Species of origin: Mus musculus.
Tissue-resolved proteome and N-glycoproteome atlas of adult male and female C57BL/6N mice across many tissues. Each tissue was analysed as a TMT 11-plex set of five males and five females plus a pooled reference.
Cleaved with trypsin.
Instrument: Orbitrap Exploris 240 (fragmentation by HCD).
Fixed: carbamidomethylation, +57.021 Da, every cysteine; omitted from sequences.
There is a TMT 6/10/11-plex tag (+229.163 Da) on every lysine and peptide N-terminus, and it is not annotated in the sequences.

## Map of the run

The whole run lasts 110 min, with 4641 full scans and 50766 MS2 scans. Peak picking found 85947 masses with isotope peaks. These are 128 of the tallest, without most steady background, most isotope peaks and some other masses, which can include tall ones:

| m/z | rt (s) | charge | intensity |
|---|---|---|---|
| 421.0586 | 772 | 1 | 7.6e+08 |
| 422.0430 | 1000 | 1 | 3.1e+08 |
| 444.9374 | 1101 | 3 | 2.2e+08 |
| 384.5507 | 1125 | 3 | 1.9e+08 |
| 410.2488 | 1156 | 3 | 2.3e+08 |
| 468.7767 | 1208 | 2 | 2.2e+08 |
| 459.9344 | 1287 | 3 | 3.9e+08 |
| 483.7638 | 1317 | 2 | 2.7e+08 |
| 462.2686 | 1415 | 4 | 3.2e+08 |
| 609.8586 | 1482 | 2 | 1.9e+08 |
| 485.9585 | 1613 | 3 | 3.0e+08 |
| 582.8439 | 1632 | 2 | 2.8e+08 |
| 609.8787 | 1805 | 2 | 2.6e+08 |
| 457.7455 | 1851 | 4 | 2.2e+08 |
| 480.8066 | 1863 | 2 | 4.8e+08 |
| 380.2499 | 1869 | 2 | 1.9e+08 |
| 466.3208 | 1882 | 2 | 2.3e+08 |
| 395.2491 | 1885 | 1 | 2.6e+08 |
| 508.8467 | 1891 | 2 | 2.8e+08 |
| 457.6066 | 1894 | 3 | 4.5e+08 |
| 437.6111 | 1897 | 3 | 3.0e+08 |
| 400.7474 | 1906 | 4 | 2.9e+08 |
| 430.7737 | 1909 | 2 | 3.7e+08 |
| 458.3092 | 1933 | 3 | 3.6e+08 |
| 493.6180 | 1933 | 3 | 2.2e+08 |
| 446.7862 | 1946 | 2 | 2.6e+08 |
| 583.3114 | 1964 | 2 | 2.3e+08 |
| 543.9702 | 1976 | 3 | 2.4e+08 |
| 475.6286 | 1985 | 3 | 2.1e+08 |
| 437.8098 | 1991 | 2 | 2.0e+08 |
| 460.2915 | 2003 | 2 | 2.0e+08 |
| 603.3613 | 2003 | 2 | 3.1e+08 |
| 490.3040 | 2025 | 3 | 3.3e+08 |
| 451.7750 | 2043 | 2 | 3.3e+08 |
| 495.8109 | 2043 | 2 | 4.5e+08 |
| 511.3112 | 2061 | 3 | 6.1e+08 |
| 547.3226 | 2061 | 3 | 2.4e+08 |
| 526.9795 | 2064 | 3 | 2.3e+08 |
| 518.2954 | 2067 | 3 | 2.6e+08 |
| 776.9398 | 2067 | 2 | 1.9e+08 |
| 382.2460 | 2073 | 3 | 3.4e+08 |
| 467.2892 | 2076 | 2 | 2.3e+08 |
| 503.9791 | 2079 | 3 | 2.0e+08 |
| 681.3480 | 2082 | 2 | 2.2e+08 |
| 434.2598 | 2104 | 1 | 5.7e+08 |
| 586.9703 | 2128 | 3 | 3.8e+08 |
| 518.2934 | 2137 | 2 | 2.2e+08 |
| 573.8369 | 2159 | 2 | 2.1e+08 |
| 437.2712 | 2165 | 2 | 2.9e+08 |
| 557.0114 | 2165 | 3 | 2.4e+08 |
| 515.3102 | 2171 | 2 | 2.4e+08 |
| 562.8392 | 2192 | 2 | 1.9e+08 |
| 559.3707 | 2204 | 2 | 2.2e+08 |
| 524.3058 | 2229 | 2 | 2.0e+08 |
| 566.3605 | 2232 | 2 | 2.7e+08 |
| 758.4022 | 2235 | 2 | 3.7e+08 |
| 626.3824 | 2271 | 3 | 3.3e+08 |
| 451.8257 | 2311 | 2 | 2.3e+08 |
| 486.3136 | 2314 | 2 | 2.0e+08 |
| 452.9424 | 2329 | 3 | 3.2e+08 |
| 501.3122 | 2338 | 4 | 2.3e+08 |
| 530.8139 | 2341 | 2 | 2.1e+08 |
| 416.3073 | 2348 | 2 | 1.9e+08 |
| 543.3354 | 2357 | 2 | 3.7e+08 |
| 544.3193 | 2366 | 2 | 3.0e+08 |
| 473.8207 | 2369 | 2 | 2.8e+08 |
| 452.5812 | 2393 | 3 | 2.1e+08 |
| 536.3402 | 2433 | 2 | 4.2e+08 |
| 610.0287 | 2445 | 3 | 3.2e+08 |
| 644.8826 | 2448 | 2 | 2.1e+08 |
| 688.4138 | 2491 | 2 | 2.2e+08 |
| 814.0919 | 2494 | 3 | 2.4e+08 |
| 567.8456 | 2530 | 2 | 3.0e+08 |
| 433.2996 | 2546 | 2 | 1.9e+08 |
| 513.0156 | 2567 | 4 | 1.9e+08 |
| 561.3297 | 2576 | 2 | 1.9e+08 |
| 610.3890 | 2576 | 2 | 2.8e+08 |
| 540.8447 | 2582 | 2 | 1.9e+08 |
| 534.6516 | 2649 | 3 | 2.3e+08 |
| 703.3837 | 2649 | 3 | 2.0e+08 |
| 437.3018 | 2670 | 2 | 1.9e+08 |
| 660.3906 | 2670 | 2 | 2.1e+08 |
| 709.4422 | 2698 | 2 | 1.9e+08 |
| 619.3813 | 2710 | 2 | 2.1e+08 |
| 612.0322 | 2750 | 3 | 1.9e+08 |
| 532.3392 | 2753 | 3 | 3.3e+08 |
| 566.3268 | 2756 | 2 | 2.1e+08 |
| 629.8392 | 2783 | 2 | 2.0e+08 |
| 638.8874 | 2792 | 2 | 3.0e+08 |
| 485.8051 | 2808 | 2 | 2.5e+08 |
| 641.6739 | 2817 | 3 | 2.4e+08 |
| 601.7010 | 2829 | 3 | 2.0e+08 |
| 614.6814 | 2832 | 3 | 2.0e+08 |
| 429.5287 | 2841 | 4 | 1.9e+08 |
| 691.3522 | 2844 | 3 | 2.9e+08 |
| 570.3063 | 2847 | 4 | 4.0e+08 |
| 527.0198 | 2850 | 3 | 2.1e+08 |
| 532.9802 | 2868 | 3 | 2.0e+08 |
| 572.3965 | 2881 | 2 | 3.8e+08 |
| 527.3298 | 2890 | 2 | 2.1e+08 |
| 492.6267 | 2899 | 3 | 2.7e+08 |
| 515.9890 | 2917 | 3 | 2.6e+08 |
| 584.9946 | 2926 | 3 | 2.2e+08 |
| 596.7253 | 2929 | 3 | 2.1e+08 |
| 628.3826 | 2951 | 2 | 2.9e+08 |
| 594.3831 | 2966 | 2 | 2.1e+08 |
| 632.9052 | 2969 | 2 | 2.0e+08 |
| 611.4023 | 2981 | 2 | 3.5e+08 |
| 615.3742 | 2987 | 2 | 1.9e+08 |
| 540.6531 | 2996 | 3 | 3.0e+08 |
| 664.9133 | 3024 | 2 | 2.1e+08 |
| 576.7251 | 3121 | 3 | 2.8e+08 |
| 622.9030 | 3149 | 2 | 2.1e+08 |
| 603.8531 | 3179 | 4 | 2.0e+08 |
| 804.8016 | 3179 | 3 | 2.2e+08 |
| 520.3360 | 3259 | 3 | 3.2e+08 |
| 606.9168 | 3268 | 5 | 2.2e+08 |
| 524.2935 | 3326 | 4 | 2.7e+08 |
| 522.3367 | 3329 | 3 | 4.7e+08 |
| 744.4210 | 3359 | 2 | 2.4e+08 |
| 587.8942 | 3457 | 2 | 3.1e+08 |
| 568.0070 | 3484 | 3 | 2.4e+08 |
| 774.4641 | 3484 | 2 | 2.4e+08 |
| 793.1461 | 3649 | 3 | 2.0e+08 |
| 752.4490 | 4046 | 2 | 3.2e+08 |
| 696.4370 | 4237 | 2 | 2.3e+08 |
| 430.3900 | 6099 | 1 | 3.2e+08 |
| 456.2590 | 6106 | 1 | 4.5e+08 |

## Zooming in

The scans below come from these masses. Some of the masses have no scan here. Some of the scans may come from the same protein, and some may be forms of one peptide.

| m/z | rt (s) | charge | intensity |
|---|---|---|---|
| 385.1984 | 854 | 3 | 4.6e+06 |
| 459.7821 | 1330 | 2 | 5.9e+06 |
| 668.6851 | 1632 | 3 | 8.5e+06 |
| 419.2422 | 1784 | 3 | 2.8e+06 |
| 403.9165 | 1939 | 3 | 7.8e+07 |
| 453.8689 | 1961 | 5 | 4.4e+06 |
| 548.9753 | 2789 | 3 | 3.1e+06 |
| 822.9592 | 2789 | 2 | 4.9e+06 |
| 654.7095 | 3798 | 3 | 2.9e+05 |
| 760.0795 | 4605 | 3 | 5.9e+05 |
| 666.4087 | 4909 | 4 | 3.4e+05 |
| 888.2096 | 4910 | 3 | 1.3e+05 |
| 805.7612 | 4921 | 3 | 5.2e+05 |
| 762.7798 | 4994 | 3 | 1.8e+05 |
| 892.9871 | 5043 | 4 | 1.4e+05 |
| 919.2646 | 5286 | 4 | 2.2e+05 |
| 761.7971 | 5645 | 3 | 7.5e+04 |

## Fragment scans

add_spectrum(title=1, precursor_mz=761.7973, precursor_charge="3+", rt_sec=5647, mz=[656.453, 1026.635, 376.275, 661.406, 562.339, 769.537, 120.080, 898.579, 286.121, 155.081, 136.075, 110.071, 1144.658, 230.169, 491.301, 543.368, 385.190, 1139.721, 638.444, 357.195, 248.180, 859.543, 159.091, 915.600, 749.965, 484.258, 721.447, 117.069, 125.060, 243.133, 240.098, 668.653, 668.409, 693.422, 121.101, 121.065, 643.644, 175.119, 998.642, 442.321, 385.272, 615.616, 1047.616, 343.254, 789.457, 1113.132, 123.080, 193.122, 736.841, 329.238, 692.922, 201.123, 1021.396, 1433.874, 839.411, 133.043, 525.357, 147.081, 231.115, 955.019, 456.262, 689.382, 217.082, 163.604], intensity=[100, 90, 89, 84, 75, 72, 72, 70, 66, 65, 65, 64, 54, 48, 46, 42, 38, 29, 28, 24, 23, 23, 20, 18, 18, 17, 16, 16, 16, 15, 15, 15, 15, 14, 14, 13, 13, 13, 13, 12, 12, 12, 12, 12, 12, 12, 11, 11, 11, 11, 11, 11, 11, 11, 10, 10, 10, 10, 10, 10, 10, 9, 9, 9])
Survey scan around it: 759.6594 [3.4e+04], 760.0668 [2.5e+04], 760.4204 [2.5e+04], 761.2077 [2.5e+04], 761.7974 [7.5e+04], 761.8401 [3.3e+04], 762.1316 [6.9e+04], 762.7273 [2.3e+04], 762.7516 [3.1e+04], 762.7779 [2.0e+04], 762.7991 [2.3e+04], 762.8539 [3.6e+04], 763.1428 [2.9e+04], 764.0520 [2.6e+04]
Identified fragments:
376.28,y1 +K
491.30,y2 +D
562.34,y3 +A
661.41,y4 +V
859.54,y6 +VV
1144.66,y9 +PGM
329.24,b1 +V
442.32,b2 +L
543.37,b3 +T
656.45,b4 +I
769.54,b5 +L
898.58,b6 +E
1026.64,b7 +Q
1139.72,b8 +I
525.36,b3-H2O
638.44,b4-H2O
998.64,a7
155.08,int. PG
231.12,int. MV
243.13,int. LE
286.12,int. PGM
385.19,int. PGMV
484.26,int. PGMVV
230.17,cleaved tag
Potential peptides:
1. VLTILEQIPGMVVVADK (confidence 0.99)

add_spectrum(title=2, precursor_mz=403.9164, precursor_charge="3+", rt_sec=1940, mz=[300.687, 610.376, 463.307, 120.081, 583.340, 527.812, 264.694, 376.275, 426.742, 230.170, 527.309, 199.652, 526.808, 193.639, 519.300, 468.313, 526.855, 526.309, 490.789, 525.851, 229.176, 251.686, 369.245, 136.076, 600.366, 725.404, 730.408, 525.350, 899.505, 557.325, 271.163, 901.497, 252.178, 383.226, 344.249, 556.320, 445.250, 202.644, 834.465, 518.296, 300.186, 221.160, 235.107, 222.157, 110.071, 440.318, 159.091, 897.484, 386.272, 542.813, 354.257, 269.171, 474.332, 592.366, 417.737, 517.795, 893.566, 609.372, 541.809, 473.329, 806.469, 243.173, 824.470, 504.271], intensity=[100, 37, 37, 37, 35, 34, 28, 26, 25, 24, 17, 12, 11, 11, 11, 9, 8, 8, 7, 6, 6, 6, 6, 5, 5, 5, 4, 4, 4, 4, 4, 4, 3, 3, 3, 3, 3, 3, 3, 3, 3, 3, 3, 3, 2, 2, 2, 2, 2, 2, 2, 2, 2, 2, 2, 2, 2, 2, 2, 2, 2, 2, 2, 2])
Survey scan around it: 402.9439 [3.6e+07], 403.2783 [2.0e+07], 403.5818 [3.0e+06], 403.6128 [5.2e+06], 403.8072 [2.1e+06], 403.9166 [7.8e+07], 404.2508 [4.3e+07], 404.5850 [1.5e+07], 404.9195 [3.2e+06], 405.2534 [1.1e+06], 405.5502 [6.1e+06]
Identified fragments: no ion series assigned
Potential peptides: not identified

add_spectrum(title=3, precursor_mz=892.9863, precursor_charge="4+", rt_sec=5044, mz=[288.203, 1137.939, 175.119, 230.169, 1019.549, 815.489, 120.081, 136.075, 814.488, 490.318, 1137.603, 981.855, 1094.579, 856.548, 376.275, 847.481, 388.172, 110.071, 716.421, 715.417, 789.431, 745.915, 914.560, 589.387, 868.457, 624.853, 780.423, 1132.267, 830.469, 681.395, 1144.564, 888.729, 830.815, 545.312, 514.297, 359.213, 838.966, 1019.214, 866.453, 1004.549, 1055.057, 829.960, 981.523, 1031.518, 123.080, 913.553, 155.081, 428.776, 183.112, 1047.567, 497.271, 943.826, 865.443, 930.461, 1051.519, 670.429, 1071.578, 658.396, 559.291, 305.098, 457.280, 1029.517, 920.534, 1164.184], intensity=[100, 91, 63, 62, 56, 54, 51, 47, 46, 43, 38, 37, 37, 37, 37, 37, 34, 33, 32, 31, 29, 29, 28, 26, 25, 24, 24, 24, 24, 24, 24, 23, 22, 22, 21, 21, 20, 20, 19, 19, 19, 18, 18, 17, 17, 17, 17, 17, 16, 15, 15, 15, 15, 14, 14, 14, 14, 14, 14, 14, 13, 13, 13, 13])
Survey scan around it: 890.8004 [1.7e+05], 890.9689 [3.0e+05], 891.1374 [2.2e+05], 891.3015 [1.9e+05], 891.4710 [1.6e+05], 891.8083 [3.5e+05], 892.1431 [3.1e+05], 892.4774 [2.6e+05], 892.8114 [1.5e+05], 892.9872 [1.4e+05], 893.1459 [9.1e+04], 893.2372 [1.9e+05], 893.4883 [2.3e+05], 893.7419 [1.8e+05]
Identified fragments:
175.12,y1 +R
288.20,y2 +I
514.30,y4 +PE
670.43,y9(2+)
920.53,y13(2+)
359.21,b1 +E
559.29,b3 +AE
865.44,b11(2+)
943.83,b18(3+)
981.52,b19(3+) +L
1019.21,b20(3+) +L
1094.58,b22(3+) +PE
1132.27,b23(3+) +I
497.27,y4-NH3
888.73,parent-NH3(4+)
120.08,F immonium
136.08,Y immonium
230.17,cleaved tag
981.86,b19(3+) M+1
1019.55,b20(3+) M+1
Potential peptides:
1. EAEGSFTEYEKEIEELKELLPEIR (confidence 0.90)

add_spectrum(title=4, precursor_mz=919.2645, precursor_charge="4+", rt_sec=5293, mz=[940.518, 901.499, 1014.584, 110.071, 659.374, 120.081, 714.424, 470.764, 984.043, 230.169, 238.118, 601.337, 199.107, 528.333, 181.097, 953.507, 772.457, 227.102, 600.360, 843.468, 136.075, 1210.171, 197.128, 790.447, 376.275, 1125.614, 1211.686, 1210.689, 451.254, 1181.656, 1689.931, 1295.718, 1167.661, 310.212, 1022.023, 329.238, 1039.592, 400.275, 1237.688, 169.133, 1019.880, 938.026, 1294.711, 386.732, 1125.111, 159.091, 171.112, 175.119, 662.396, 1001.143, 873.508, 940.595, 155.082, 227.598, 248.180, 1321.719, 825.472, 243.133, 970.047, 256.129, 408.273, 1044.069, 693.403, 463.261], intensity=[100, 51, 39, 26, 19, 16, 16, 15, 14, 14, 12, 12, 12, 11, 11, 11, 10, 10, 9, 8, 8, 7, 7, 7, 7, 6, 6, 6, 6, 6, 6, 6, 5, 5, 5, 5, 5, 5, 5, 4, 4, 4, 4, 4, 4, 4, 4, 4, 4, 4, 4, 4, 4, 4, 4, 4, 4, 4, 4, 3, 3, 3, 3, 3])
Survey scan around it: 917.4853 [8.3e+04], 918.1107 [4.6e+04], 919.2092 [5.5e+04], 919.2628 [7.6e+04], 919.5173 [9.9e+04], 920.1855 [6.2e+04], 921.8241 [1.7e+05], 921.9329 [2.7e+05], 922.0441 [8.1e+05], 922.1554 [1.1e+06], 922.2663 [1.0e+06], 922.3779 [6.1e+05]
Identified fragments:
175.12,y1 +R
601.34,y6
714.42,y7 +L
843.47,y8 +E
940.52,y9 +P
470.76,y9(2+)
1039.59,y10 +V
1237.69,y12 +PT
1294.71,y13 +G
1689.93,y17
329.24,b1 +V
400.28,b2 +A
528.33,b3 +Q
659.37,b4 +M
772.46,b5 +L
901.50,b6 +E
1014.58,b7 +I
873.51,a6
155.08,int. GP
169.13,int. PV-CO
171.11,int. GL
181.10,int. PT-H2O
197.13,int. PV
199.11,int. PT
227.10,int. PE
238.12,int. GPT-H2O
243.13,int. LE
256.13,int. GPT
310.21,int. IPV
110.07,H immonium
136.08,Y immonium
230.17,cleaved tag
1295.72,y13 M+1
Potential peptides:
1. VAQMLEIPVLLTEH[+15.9949]YPQGLGPTVPELGAQGLR as its M+2 isotope (confidence 0.65)
2. VAQMLEIPVLLTEHYP[+15.9949]QGLGPTVPELGAQGLR as its M+2 isotope (confidence 0.15)

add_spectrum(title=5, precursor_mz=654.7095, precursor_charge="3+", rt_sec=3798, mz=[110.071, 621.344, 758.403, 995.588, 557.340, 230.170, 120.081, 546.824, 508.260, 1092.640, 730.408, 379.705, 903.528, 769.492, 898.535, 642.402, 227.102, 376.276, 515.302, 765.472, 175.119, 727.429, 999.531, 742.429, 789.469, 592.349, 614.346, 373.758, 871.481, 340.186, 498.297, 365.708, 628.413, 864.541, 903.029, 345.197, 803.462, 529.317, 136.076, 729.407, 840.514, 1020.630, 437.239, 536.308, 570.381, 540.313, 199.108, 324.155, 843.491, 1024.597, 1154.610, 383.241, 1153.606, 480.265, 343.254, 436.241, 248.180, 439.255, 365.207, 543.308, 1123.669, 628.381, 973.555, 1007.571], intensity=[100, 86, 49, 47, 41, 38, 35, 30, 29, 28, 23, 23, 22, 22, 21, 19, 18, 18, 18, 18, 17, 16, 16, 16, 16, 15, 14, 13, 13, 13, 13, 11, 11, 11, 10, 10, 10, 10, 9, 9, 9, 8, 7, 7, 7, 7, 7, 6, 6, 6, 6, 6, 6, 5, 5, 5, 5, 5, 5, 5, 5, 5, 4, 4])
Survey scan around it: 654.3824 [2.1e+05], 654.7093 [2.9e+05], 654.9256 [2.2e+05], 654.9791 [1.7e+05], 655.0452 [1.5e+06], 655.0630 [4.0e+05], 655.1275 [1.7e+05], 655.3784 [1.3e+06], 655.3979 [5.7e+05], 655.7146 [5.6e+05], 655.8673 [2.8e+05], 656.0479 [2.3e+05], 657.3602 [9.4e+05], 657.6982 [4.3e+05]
Identified fragments:
175.12,y1 +R
628.41,y5
765.47,y6 +H
383.24,y6(2+)
864.54,y7 +V
1020.63,y9 +GV
343.25,b1 +L
515.30,b3 +GD
628.38,b4 +L
742.43,b5 +N
999.53,b8 +EAG
110.07,H immonium
230.17,cleaved tag
Potential peptides:
1. LGDLNEAGVVHNLLIR (confidence 0.90)
2. DVIPPLEHPMVEK (confidence 0.05)

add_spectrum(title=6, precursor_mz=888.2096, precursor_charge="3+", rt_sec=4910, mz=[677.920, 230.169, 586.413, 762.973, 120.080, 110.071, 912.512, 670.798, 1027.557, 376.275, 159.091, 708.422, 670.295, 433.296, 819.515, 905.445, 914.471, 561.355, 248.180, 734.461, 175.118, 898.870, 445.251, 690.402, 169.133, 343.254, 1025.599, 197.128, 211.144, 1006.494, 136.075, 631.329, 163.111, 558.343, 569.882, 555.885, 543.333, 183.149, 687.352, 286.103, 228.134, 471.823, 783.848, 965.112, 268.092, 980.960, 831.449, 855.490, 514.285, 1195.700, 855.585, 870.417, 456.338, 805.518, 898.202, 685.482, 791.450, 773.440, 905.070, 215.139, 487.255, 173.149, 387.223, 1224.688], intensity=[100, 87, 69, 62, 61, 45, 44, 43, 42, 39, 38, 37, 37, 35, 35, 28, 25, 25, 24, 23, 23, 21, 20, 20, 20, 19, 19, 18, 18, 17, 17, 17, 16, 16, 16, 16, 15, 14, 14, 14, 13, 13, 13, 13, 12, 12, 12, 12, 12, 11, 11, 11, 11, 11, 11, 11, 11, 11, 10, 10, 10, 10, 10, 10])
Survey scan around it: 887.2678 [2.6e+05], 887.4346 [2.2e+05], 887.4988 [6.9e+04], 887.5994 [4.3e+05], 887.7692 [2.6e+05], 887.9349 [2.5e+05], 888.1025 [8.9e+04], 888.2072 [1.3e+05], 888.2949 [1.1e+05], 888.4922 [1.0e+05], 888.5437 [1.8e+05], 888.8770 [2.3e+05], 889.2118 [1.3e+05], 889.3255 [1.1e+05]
Identified fragments:
376.28,y1 +K
433.30,y2 +G
561.36,y3 +Q
708.42,y4 +F
855.49,y5 +F
912.51,y6 +G
1025.60,y7 +L
1195.70,y9 +GL
343.25,b1 +I
456.34,b2 +L
471.82,b4(2+) +KE
569.88,b6(2+) +PV
677.92,b8(2+) +TD
734.46,b9(2+) +I
762.97,b10(2+) +G
819.52,b11(2+) +L
120.08,F immonium
230.17,cleaved tag
Potential peptides:
1. ILKEPVTDIGLLGFFQGK (confidence 0.99)

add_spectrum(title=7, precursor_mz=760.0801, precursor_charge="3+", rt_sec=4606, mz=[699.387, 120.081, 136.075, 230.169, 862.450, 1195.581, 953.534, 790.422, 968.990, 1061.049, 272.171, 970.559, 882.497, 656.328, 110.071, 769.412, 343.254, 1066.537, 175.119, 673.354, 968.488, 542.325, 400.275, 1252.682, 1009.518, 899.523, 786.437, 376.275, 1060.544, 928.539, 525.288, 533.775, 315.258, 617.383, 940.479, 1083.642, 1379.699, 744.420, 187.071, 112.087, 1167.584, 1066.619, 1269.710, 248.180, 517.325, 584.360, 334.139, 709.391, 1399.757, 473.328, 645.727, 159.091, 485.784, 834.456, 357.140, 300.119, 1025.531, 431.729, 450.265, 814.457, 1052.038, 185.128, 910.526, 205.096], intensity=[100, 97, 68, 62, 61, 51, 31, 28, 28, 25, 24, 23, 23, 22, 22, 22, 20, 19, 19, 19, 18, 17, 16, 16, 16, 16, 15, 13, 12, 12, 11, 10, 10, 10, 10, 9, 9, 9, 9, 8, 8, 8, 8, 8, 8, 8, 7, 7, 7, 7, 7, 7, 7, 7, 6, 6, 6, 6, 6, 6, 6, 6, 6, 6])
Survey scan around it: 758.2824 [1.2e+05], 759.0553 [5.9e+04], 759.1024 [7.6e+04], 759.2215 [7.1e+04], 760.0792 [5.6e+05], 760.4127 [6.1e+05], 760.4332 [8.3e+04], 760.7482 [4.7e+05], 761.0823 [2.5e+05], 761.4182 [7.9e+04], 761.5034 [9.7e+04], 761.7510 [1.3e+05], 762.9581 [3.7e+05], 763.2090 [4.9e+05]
Identified fragments:
175.12,y1 +R
272.17,y2 +P
673.35,y5 +MNR
786.44,y6 +L
899.52,y7 +L
450.27,y7(2+)
970.56,y8 +A
485.78,y8(2+)
1083.64,y9 +I
1269.71,y11 +GE
790.42,y13(2+) +YF
968.49,y17(2+)
343.25,b1 +L
400.28,b2 +G
584.36,b4 +PS
699.39,b5 +D
862.45,b6 +Y
1009.52,b7 +F
1066.54,b8 +G
1195.58,b9 +E
1379.70,b11 +IA
525.29,y4-NH3
656.33,y5-NH3
769.41,y6-NH3
882.50,y7-NH3
953.53,y8-NH3
1066.62,y9-NH3
1252.68,y11-NH3
1399.76,y12-NH3
315.26,a1
834.46,a6
1167.58,a9
185.13,int. IA
187.07,int. GE
205.10,int. FG
300.12,int. PSD
334.14,int. FGE
357.14,int. GPSD
112.09,R-NH3 immonium
120.08,F immonium
136.08,Y immonium
230.17,cleaved tag
968.99,y17(2+) M+1
Potential peptides:
1. LGPSDYFGEIALLMNRPR (confidence 0.99)

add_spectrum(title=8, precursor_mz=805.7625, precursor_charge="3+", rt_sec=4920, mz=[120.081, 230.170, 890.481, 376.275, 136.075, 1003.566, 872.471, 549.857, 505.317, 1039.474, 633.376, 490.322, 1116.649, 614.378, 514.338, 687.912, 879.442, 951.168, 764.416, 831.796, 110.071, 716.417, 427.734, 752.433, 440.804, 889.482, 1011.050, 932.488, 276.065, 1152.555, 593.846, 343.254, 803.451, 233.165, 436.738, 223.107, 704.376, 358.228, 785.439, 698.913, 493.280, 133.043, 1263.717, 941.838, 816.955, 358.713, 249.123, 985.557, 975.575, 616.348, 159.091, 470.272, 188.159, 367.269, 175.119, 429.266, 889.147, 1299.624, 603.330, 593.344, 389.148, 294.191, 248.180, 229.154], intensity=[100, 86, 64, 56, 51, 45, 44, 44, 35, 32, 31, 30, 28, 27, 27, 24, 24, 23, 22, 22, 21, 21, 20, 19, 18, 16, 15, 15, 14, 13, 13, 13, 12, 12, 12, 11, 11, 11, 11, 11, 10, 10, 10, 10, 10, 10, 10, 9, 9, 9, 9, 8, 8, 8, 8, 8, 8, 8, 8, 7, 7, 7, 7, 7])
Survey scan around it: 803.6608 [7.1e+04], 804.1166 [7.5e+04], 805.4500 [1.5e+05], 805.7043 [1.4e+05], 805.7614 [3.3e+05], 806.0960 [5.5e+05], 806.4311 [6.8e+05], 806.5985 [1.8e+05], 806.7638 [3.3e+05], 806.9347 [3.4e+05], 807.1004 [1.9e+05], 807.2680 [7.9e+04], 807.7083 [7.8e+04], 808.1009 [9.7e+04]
Identified fragments:
376.28,y1 +K
505.32,y2 +E
633.38,y3 +Q
764.42,y4 +M
879.44,y5 +D
1039.47,y6 +C
1152.56,y7 +L
1299.62,y8 +F
343.25,b1 +I
490.32,b2 +F
716.42,b4 +PE
803.45,b5 +S
890.48,b6 +S
1003.57,b7 +I
1116.65,b8 +L
1263.72,b9 +F
616.35,y3-NH3
785.44,b5-H2O
872.47,b6-H2O
985.56,b7-H2O
975.58,a7
276.07,int. CD
389.15,int. LCD
120.08,F immonium
133.04,C(cam) immonium
230.17,cleaved tag
Potential peptides:
1. IFPESSILFLCDMQEK (confidence 0.99)

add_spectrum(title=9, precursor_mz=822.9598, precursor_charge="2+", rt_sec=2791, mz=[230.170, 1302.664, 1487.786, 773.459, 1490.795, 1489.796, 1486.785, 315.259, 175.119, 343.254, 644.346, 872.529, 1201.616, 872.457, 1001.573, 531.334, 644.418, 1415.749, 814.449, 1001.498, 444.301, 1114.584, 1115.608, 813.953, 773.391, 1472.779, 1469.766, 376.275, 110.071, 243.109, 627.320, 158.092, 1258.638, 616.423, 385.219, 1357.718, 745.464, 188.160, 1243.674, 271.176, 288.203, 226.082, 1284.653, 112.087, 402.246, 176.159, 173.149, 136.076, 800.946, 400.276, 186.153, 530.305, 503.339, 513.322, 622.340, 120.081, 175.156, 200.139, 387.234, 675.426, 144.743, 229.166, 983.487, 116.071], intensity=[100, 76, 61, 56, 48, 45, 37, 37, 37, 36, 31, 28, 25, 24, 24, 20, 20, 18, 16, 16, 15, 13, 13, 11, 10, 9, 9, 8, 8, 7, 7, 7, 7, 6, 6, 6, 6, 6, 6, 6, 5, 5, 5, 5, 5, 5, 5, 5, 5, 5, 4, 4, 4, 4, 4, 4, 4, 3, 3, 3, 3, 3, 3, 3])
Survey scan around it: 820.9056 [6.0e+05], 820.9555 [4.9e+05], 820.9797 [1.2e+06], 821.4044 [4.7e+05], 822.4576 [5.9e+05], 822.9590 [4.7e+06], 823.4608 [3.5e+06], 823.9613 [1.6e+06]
Identified fragments:
175.12,y1 +R
288.20,y2 +L
402.25,y3 +N
530.31,y4 +Q
644.35,y5 +N
773.39,y6 +E
872.46,y7 +V
1001.50,y8 +E
1114.58,y9 +L
1201.62,y10 +S
1302.66,y11 +T
343.25,b1 +I
444.30,b2 +T
531.33,b3 +S
644.42,b4 +L
773.46,b5 +E
872.53,b6 +V
1001.57,b7 +E
1115.61,b8 +N
1243.67,b9 +Q
1357.72,b10 +N
158.09,y1-NH3
271.18,y2-NH3
385.22,y3-NH3
627.32,y5-NH3
983.49,y8-H2O
1284.65,y11-H2O
513.32,b3-H2O
315.26,a1
503.34,a3
616.42,a4
745.46,a5
813.95,parent-H2O(2+)
814.45,parent-NH3(2+)
243.11,int. NQ
112.09,R-NH3 immonium
230.17,cleaved tag
Potential peptides:
1. ITSLEVENQNLR (confidence 0.99)

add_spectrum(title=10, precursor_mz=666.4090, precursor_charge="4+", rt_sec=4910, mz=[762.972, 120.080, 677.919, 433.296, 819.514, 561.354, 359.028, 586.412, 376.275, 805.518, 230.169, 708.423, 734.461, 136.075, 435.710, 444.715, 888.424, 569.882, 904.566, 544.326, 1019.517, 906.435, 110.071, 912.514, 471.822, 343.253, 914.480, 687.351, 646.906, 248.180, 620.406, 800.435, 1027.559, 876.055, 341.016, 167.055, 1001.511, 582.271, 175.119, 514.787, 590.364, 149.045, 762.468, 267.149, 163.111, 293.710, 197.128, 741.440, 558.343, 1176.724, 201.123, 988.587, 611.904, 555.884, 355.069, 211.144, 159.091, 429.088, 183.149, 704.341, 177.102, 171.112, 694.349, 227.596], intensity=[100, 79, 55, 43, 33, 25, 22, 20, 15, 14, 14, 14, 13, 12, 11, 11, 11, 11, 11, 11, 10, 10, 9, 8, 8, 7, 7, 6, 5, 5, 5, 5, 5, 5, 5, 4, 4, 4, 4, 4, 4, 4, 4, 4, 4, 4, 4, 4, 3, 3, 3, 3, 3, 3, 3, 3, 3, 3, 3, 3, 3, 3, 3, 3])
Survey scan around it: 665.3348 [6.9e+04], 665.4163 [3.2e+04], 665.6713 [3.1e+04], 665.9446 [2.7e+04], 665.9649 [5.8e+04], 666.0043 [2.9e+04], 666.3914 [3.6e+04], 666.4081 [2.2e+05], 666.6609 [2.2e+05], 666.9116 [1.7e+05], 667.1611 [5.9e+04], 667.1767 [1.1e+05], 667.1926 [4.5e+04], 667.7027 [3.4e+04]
The same neutral mass as scan 6, at another charge and at about the same time. Recurring here: scan 6's b9(2+), b10(2+), b11(2+), y1, y2, y3, y4 and y6.
Identified fragments:
376.28,y1 +K
433.30,y2 +G
561.35,y3 +Q
708.42,y4 +F
912.51,y6 +GF
343.25,b1 +I
471.82,b4(2+) +LKE
569.88,b6(2+) +PV
620.41,b7(2+) +T
677.92,b8(2+) +D
734.46,b9(2+) +I
762.97,b10(2+) +G
819.51,b11(2+) +L
876.06,b12(2+) +L
904.57,b13(2+) +G
544.33,y3-NH3
171.11,int. IG
197.13,int. PV
201.12,int. VT
120.08,F immonium
230.17,cleaved tag
Potential peptides:
1. ILKEPVTDIGLLGFFQGK (confidence 0.99)

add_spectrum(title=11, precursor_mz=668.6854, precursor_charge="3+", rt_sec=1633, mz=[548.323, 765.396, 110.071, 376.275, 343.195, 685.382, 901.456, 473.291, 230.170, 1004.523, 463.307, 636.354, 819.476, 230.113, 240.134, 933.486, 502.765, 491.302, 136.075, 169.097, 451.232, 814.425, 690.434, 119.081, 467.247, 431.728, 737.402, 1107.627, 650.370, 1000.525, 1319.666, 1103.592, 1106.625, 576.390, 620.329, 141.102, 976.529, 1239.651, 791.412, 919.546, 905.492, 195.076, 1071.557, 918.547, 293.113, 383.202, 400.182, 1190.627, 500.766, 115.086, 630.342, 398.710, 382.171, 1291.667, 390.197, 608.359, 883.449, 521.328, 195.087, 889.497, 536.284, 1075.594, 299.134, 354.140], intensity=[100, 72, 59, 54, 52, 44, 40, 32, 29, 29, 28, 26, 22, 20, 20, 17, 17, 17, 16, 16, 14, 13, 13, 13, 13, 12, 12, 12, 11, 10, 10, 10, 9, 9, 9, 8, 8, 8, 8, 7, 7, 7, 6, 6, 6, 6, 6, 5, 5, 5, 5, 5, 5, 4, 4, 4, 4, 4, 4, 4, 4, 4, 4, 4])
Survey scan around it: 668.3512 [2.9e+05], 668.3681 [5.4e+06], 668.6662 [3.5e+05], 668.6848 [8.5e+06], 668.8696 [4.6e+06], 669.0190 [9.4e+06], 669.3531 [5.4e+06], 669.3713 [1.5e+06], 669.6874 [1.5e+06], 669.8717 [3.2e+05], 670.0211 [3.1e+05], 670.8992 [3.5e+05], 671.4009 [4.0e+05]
Identified fragments:
431.73,y6(2+)
933.49,y7 +A
467.25,y7(2+)
1004.52,y8 +A
502.77,y8(2+)
814.43,y14(2+)
230.17,cleaved tag
Potential peptides:
1. M[+15.9949]LSQPTPAASRRCQR (confidence 0.90)

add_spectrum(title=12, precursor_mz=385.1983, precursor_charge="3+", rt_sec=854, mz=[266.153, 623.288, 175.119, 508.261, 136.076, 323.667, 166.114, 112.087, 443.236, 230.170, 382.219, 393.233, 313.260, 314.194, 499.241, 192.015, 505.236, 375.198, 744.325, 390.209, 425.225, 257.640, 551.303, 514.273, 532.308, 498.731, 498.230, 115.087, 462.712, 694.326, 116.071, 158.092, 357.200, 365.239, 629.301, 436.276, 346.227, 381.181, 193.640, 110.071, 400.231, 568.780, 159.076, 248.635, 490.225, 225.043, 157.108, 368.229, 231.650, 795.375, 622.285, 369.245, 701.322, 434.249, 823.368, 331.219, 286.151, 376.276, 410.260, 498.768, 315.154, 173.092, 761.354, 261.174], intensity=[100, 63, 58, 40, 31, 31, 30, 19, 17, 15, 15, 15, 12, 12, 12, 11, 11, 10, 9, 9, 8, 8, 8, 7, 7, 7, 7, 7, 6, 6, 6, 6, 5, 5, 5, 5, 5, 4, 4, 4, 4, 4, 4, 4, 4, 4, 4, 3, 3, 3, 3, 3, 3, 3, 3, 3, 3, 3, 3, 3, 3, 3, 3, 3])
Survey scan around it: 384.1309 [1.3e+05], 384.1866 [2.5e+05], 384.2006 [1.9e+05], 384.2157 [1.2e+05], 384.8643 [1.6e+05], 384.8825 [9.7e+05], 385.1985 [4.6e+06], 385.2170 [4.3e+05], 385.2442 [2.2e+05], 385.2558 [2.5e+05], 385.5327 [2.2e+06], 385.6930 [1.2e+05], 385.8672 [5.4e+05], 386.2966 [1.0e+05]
Identified fragments:
175.12,y1 +R
331.22,y2 +R
166.11,y2(2+)
266.15,y4(2+) +AE
323.67,y5(2+) +D
761.35,y6 +D
381.18,y6(2+)
393.23,b1 +Y
508.26,b2 +D
623.29,b3 +D
694.33,b4 +A
823.37,b5 +E
157.11,y1-H2O
158.09,y1-NH3
314.19,y2-NH3
443.24,y3-NH3
514.27,y4-NH3
257.64,y4-NH3(2+)
629.30,y5-NH3
315.15,y5-NH3(2+)
744.33,y6-NH3
365.24,a1
795.38,a5
286.15,int. ER
112.09,R-NH3 immonium
136.08,Y immonium
230.17,cleaved tag
Potential peptides:
1. YDDAERR (confidence 0.99)

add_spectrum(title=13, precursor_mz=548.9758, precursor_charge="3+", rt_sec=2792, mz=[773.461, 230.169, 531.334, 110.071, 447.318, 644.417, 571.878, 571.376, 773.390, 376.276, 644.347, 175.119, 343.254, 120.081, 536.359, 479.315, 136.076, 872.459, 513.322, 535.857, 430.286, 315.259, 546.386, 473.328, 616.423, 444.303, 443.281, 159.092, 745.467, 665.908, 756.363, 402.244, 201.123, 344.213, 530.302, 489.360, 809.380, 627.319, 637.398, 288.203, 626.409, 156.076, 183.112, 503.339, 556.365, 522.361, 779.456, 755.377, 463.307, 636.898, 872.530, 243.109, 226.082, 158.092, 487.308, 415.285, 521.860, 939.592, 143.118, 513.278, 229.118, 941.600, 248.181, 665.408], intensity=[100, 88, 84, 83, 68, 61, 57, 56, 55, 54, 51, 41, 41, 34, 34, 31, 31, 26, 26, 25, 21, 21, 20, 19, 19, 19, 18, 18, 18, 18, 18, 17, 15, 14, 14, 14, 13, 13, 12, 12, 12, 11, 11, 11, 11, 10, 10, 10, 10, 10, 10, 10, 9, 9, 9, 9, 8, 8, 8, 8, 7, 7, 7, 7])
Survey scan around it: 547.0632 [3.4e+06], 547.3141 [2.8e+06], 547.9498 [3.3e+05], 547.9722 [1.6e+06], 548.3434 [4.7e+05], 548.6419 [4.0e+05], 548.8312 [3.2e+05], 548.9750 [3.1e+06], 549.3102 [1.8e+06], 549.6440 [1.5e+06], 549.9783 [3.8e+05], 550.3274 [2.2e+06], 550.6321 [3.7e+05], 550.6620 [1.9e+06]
The same neutral mass as scan 9, in a different charge state and at about the same time. The peaks in common include scan 9's b6, y1, y2, y3, y4, y5, y6 and y7.
Identified fragments:
175.12,y1 +R
288.20,y2 +L
402.24,y3 +N
530.30,y4 +Q
644.35,y5 +N
773.39,y6 +E
872.46,y7 +V
343.25,b1 +I
444.30,b2 +T
531.33,b3 +S
644.42,b4 +L
773.46,b5 +E
872.53,b6 +V
158.09,y1-NH3
513.28,y4-NH3
627.32,y5-NH3
755.38,y6-H2O
756.36,y6-NH3
513.32,b3-H2O
626.41,b4-H2O
315.26,a1
503.34,a3
616.42,a4
745.47,a5
183.11,int. SL-H2O
201.12,int. SL
229.12,int. EV
243.11,int. NQ
230.17,cleaved tag
Potential peptides:
1. ITSLEVENQNLR (confidence 0.99)

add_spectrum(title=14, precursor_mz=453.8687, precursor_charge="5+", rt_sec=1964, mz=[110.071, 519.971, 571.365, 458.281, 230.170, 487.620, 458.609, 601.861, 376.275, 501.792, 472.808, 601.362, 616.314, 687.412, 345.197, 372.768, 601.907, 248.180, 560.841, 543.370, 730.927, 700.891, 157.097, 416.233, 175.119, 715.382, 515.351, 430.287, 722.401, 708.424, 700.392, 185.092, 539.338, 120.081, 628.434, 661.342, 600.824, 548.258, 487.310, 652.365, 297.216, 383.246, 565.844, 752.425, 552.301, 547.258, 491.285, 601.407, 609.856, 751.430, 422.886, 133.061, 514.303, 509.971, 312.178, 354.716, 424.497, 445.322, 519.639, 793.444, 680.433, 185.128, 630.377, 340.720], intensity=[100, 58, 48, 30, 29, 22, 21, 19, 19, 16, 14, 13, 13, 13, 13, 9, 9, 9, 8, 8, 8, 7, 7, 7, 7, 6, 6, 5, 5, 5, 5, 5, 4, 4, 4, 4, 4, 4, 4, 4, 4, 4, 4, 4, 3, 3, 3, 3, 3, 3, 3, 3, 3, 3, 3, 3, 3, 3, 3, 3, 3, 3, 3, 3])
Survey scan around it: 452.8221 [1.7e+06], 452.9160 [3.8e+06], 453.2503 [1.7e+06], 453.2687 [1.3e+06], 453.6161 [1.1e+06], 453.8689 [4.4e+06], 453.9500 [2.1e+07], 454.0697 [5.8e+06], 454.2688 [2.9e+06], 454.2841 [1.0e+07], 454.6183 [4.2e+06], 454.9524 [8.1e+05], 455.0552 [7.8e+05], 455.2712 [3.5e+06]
Identified fragments:
376.28,y1 +K
445.32,y3(2+) +KR
297.22,y3(3+)
383.25,y5(3+) +EE
687.41,y7(2+) +PE
458.61,y7(3+)
730.93,y8(2+) +S
487.62,y8(3+)
519.97,y9(3+) +P
345.20,b1 +D
458.28,b2 +L
571.37,b3 +L
708.42,b4 +H
354.72,b4(2+)
515.35,y2-NH3
630.38,y6-NH3(2+)
430.29,a2
543.37,a3
680.43,a4
157.10,int. PS-CO
185.09,int. PS
487.31,int. EK
110.07,H immonium
230.17,cleaved tag
Potential peptides:
1. DLLHPSPEEEKRK (confidence 0.99)

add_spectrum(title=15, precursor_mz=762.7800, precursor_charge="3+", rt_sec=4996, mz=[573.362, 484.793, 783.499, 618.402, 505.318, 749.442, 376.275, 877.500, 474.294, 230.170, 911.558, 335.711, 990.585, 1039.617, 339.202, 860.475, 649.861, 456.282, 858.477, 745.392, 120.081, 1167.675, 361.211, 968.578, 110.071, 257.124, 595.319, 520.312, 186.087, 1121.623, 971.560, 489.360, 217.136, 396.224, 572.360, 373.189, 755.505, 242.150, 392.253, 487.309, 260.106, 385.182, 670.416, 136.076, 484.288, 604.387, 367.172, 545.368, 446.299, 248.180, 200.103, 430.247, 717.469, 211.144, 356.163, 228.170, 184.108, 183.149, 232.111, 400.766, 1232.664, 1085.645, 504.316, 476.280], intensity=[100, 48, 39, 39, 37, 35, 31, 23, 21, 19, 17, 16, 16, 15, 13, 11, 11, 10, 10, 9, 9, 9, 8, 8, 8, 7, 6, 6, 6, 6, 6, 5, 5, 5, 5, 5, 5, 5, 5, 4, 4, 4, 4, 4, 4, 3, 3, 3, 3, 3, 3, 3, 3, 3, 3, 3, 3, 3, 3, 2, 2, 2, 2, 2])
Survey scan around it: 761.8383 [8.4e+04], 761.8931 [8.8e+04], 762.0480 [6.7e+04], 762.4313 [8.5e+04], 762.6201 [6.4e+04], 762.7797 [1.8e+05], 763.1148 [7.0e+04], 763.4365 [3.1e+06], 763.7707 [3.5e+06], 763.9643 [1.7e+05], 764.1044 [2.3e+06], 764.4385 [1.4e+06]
Identified fragments:
376.28,y1 +K
489.36,y2 +I
604.39,y3 +D
717.47,y4 +L
745.39,b5
858.48,b6 +L
971.56,b7 +I
230.17,cleaved tag
Potential peptides:
1. VTAEDLILIENELDIK (confidence 0.60)
Looks chimeric with: MIVPLQGAQMLQMLEK, charge 3, m/z 763.44; its peaks: b2 474.29, y2 505.32, b3 573.36, y3 618.40, b4 670.42, y4 749.44, b5 783.50, y5 877.50, b6 911.56, b7 968.58, y6 990.59, b8 1039.62, y7 1121.62, b9 1167.68

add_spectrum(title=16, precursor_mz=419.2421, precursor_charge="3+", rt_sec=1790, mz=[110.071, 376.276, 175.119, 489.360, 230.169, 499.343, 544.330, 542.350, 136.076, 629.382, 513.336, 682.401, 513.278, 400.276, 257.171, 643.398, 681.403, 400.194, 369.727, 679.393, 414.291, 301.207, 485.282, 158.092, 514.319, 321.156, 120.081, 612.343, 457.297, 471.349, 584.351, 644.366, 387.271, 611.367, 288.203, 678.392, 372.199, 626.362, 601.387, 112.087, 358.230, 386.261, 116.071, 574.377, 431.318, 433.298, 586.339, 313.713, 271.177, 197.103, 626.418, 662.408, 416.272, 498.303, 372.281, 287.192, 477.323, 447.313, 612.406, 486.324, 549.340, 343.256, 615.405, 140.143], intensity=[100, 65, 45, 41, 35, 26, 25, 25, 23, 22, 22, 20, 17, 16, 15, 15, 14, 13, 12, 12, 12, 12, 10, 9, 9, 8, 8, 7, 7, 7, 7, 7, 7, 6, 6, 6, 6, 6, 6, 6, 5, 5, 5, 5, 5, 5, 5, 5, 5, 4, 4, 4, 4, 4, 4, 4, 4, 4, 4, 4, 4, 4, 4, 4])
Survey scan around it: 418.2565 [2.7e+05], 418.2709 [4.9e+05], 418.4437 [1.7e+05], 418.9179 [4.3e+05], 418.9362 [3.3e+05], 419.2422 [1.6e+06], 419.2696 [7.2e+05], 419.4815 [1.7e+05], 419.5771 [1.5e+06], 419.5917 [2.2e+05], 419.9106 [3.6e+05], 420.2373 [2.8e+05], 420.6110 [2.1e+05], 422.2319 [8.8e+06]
Identified fragments: no ion series assigned
Potential peptides: unidentified

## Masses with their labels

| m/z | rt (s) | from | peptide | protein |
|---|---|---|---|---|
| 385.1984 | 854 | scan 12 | YDDAERR | Eef1d |
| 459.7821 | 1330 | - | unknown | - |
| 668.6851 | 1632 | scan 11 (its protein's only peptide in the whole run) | M[+15.9949]LSQPTPAASRRCQR | Hacd4 (rests on one peptide) |
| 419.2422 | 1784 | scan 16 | unknown | - |
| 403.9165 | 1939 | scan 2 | unknown | - |
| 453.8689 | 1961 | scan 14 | DLLHPSPEEEKRK | Rps27 |
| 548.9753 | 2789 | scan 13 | ITSLEVENQNLR | Eef1d |
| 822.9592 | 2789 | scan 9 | ITSLEVENQNLR | Eef1d |
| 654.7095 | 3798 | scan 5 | LGDLNEAGVVHNLLIR | - |
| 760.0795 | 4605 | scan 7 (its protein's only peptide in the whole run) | LGPSDYFGEIALLMNRPR | Prkar1a (rests on one peptide) |
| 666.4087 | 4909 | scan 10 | ILKEPVTDIGLLGFFQGK | Isoc2b |
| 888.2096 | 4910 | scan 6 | ILKEPVTDIGLLGFFQGK | Isoc2b |
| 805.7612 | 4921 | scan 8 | IFPESSILFLCDMQEK | Isoc2b |
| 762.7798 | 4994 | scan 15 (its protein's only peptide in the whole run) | VTAEDLILIENELDIK (uncertain) | Mrpl21, if the peptide is right (rests on one peptide) |
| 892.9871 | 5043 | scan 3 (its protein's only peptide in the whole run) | EAEGSFTEYEKEIEELKELLPEIR | Nasp (rests on one peptide) |
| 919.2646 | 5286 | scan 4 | VAQMLEIPVLLTEH[+15.9949]YPQGLGPTVPELGAQGLR as its M+2 isotope (site uncertain) | Isoc2b |
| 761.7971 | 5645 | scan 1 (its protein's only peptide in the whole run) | VLTILEQIPGMVVVADK | Plbd2 (rests on one peptide) |

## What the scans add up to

- Scans 4, 6, 8 and 10: 3 peptides of Isochorismatase domain-containing protein 2B (Isoc2b, Q9DCC7). These scans cover residues 11-26, 47-78 and 183-200 of its 210 residues.
- Scans 9, 12 and 13: 2 peptides of Elongation factor 1-delta (Eef1d, P57776). These scans cover residues 18-24 and 84-95 of its 281 residues.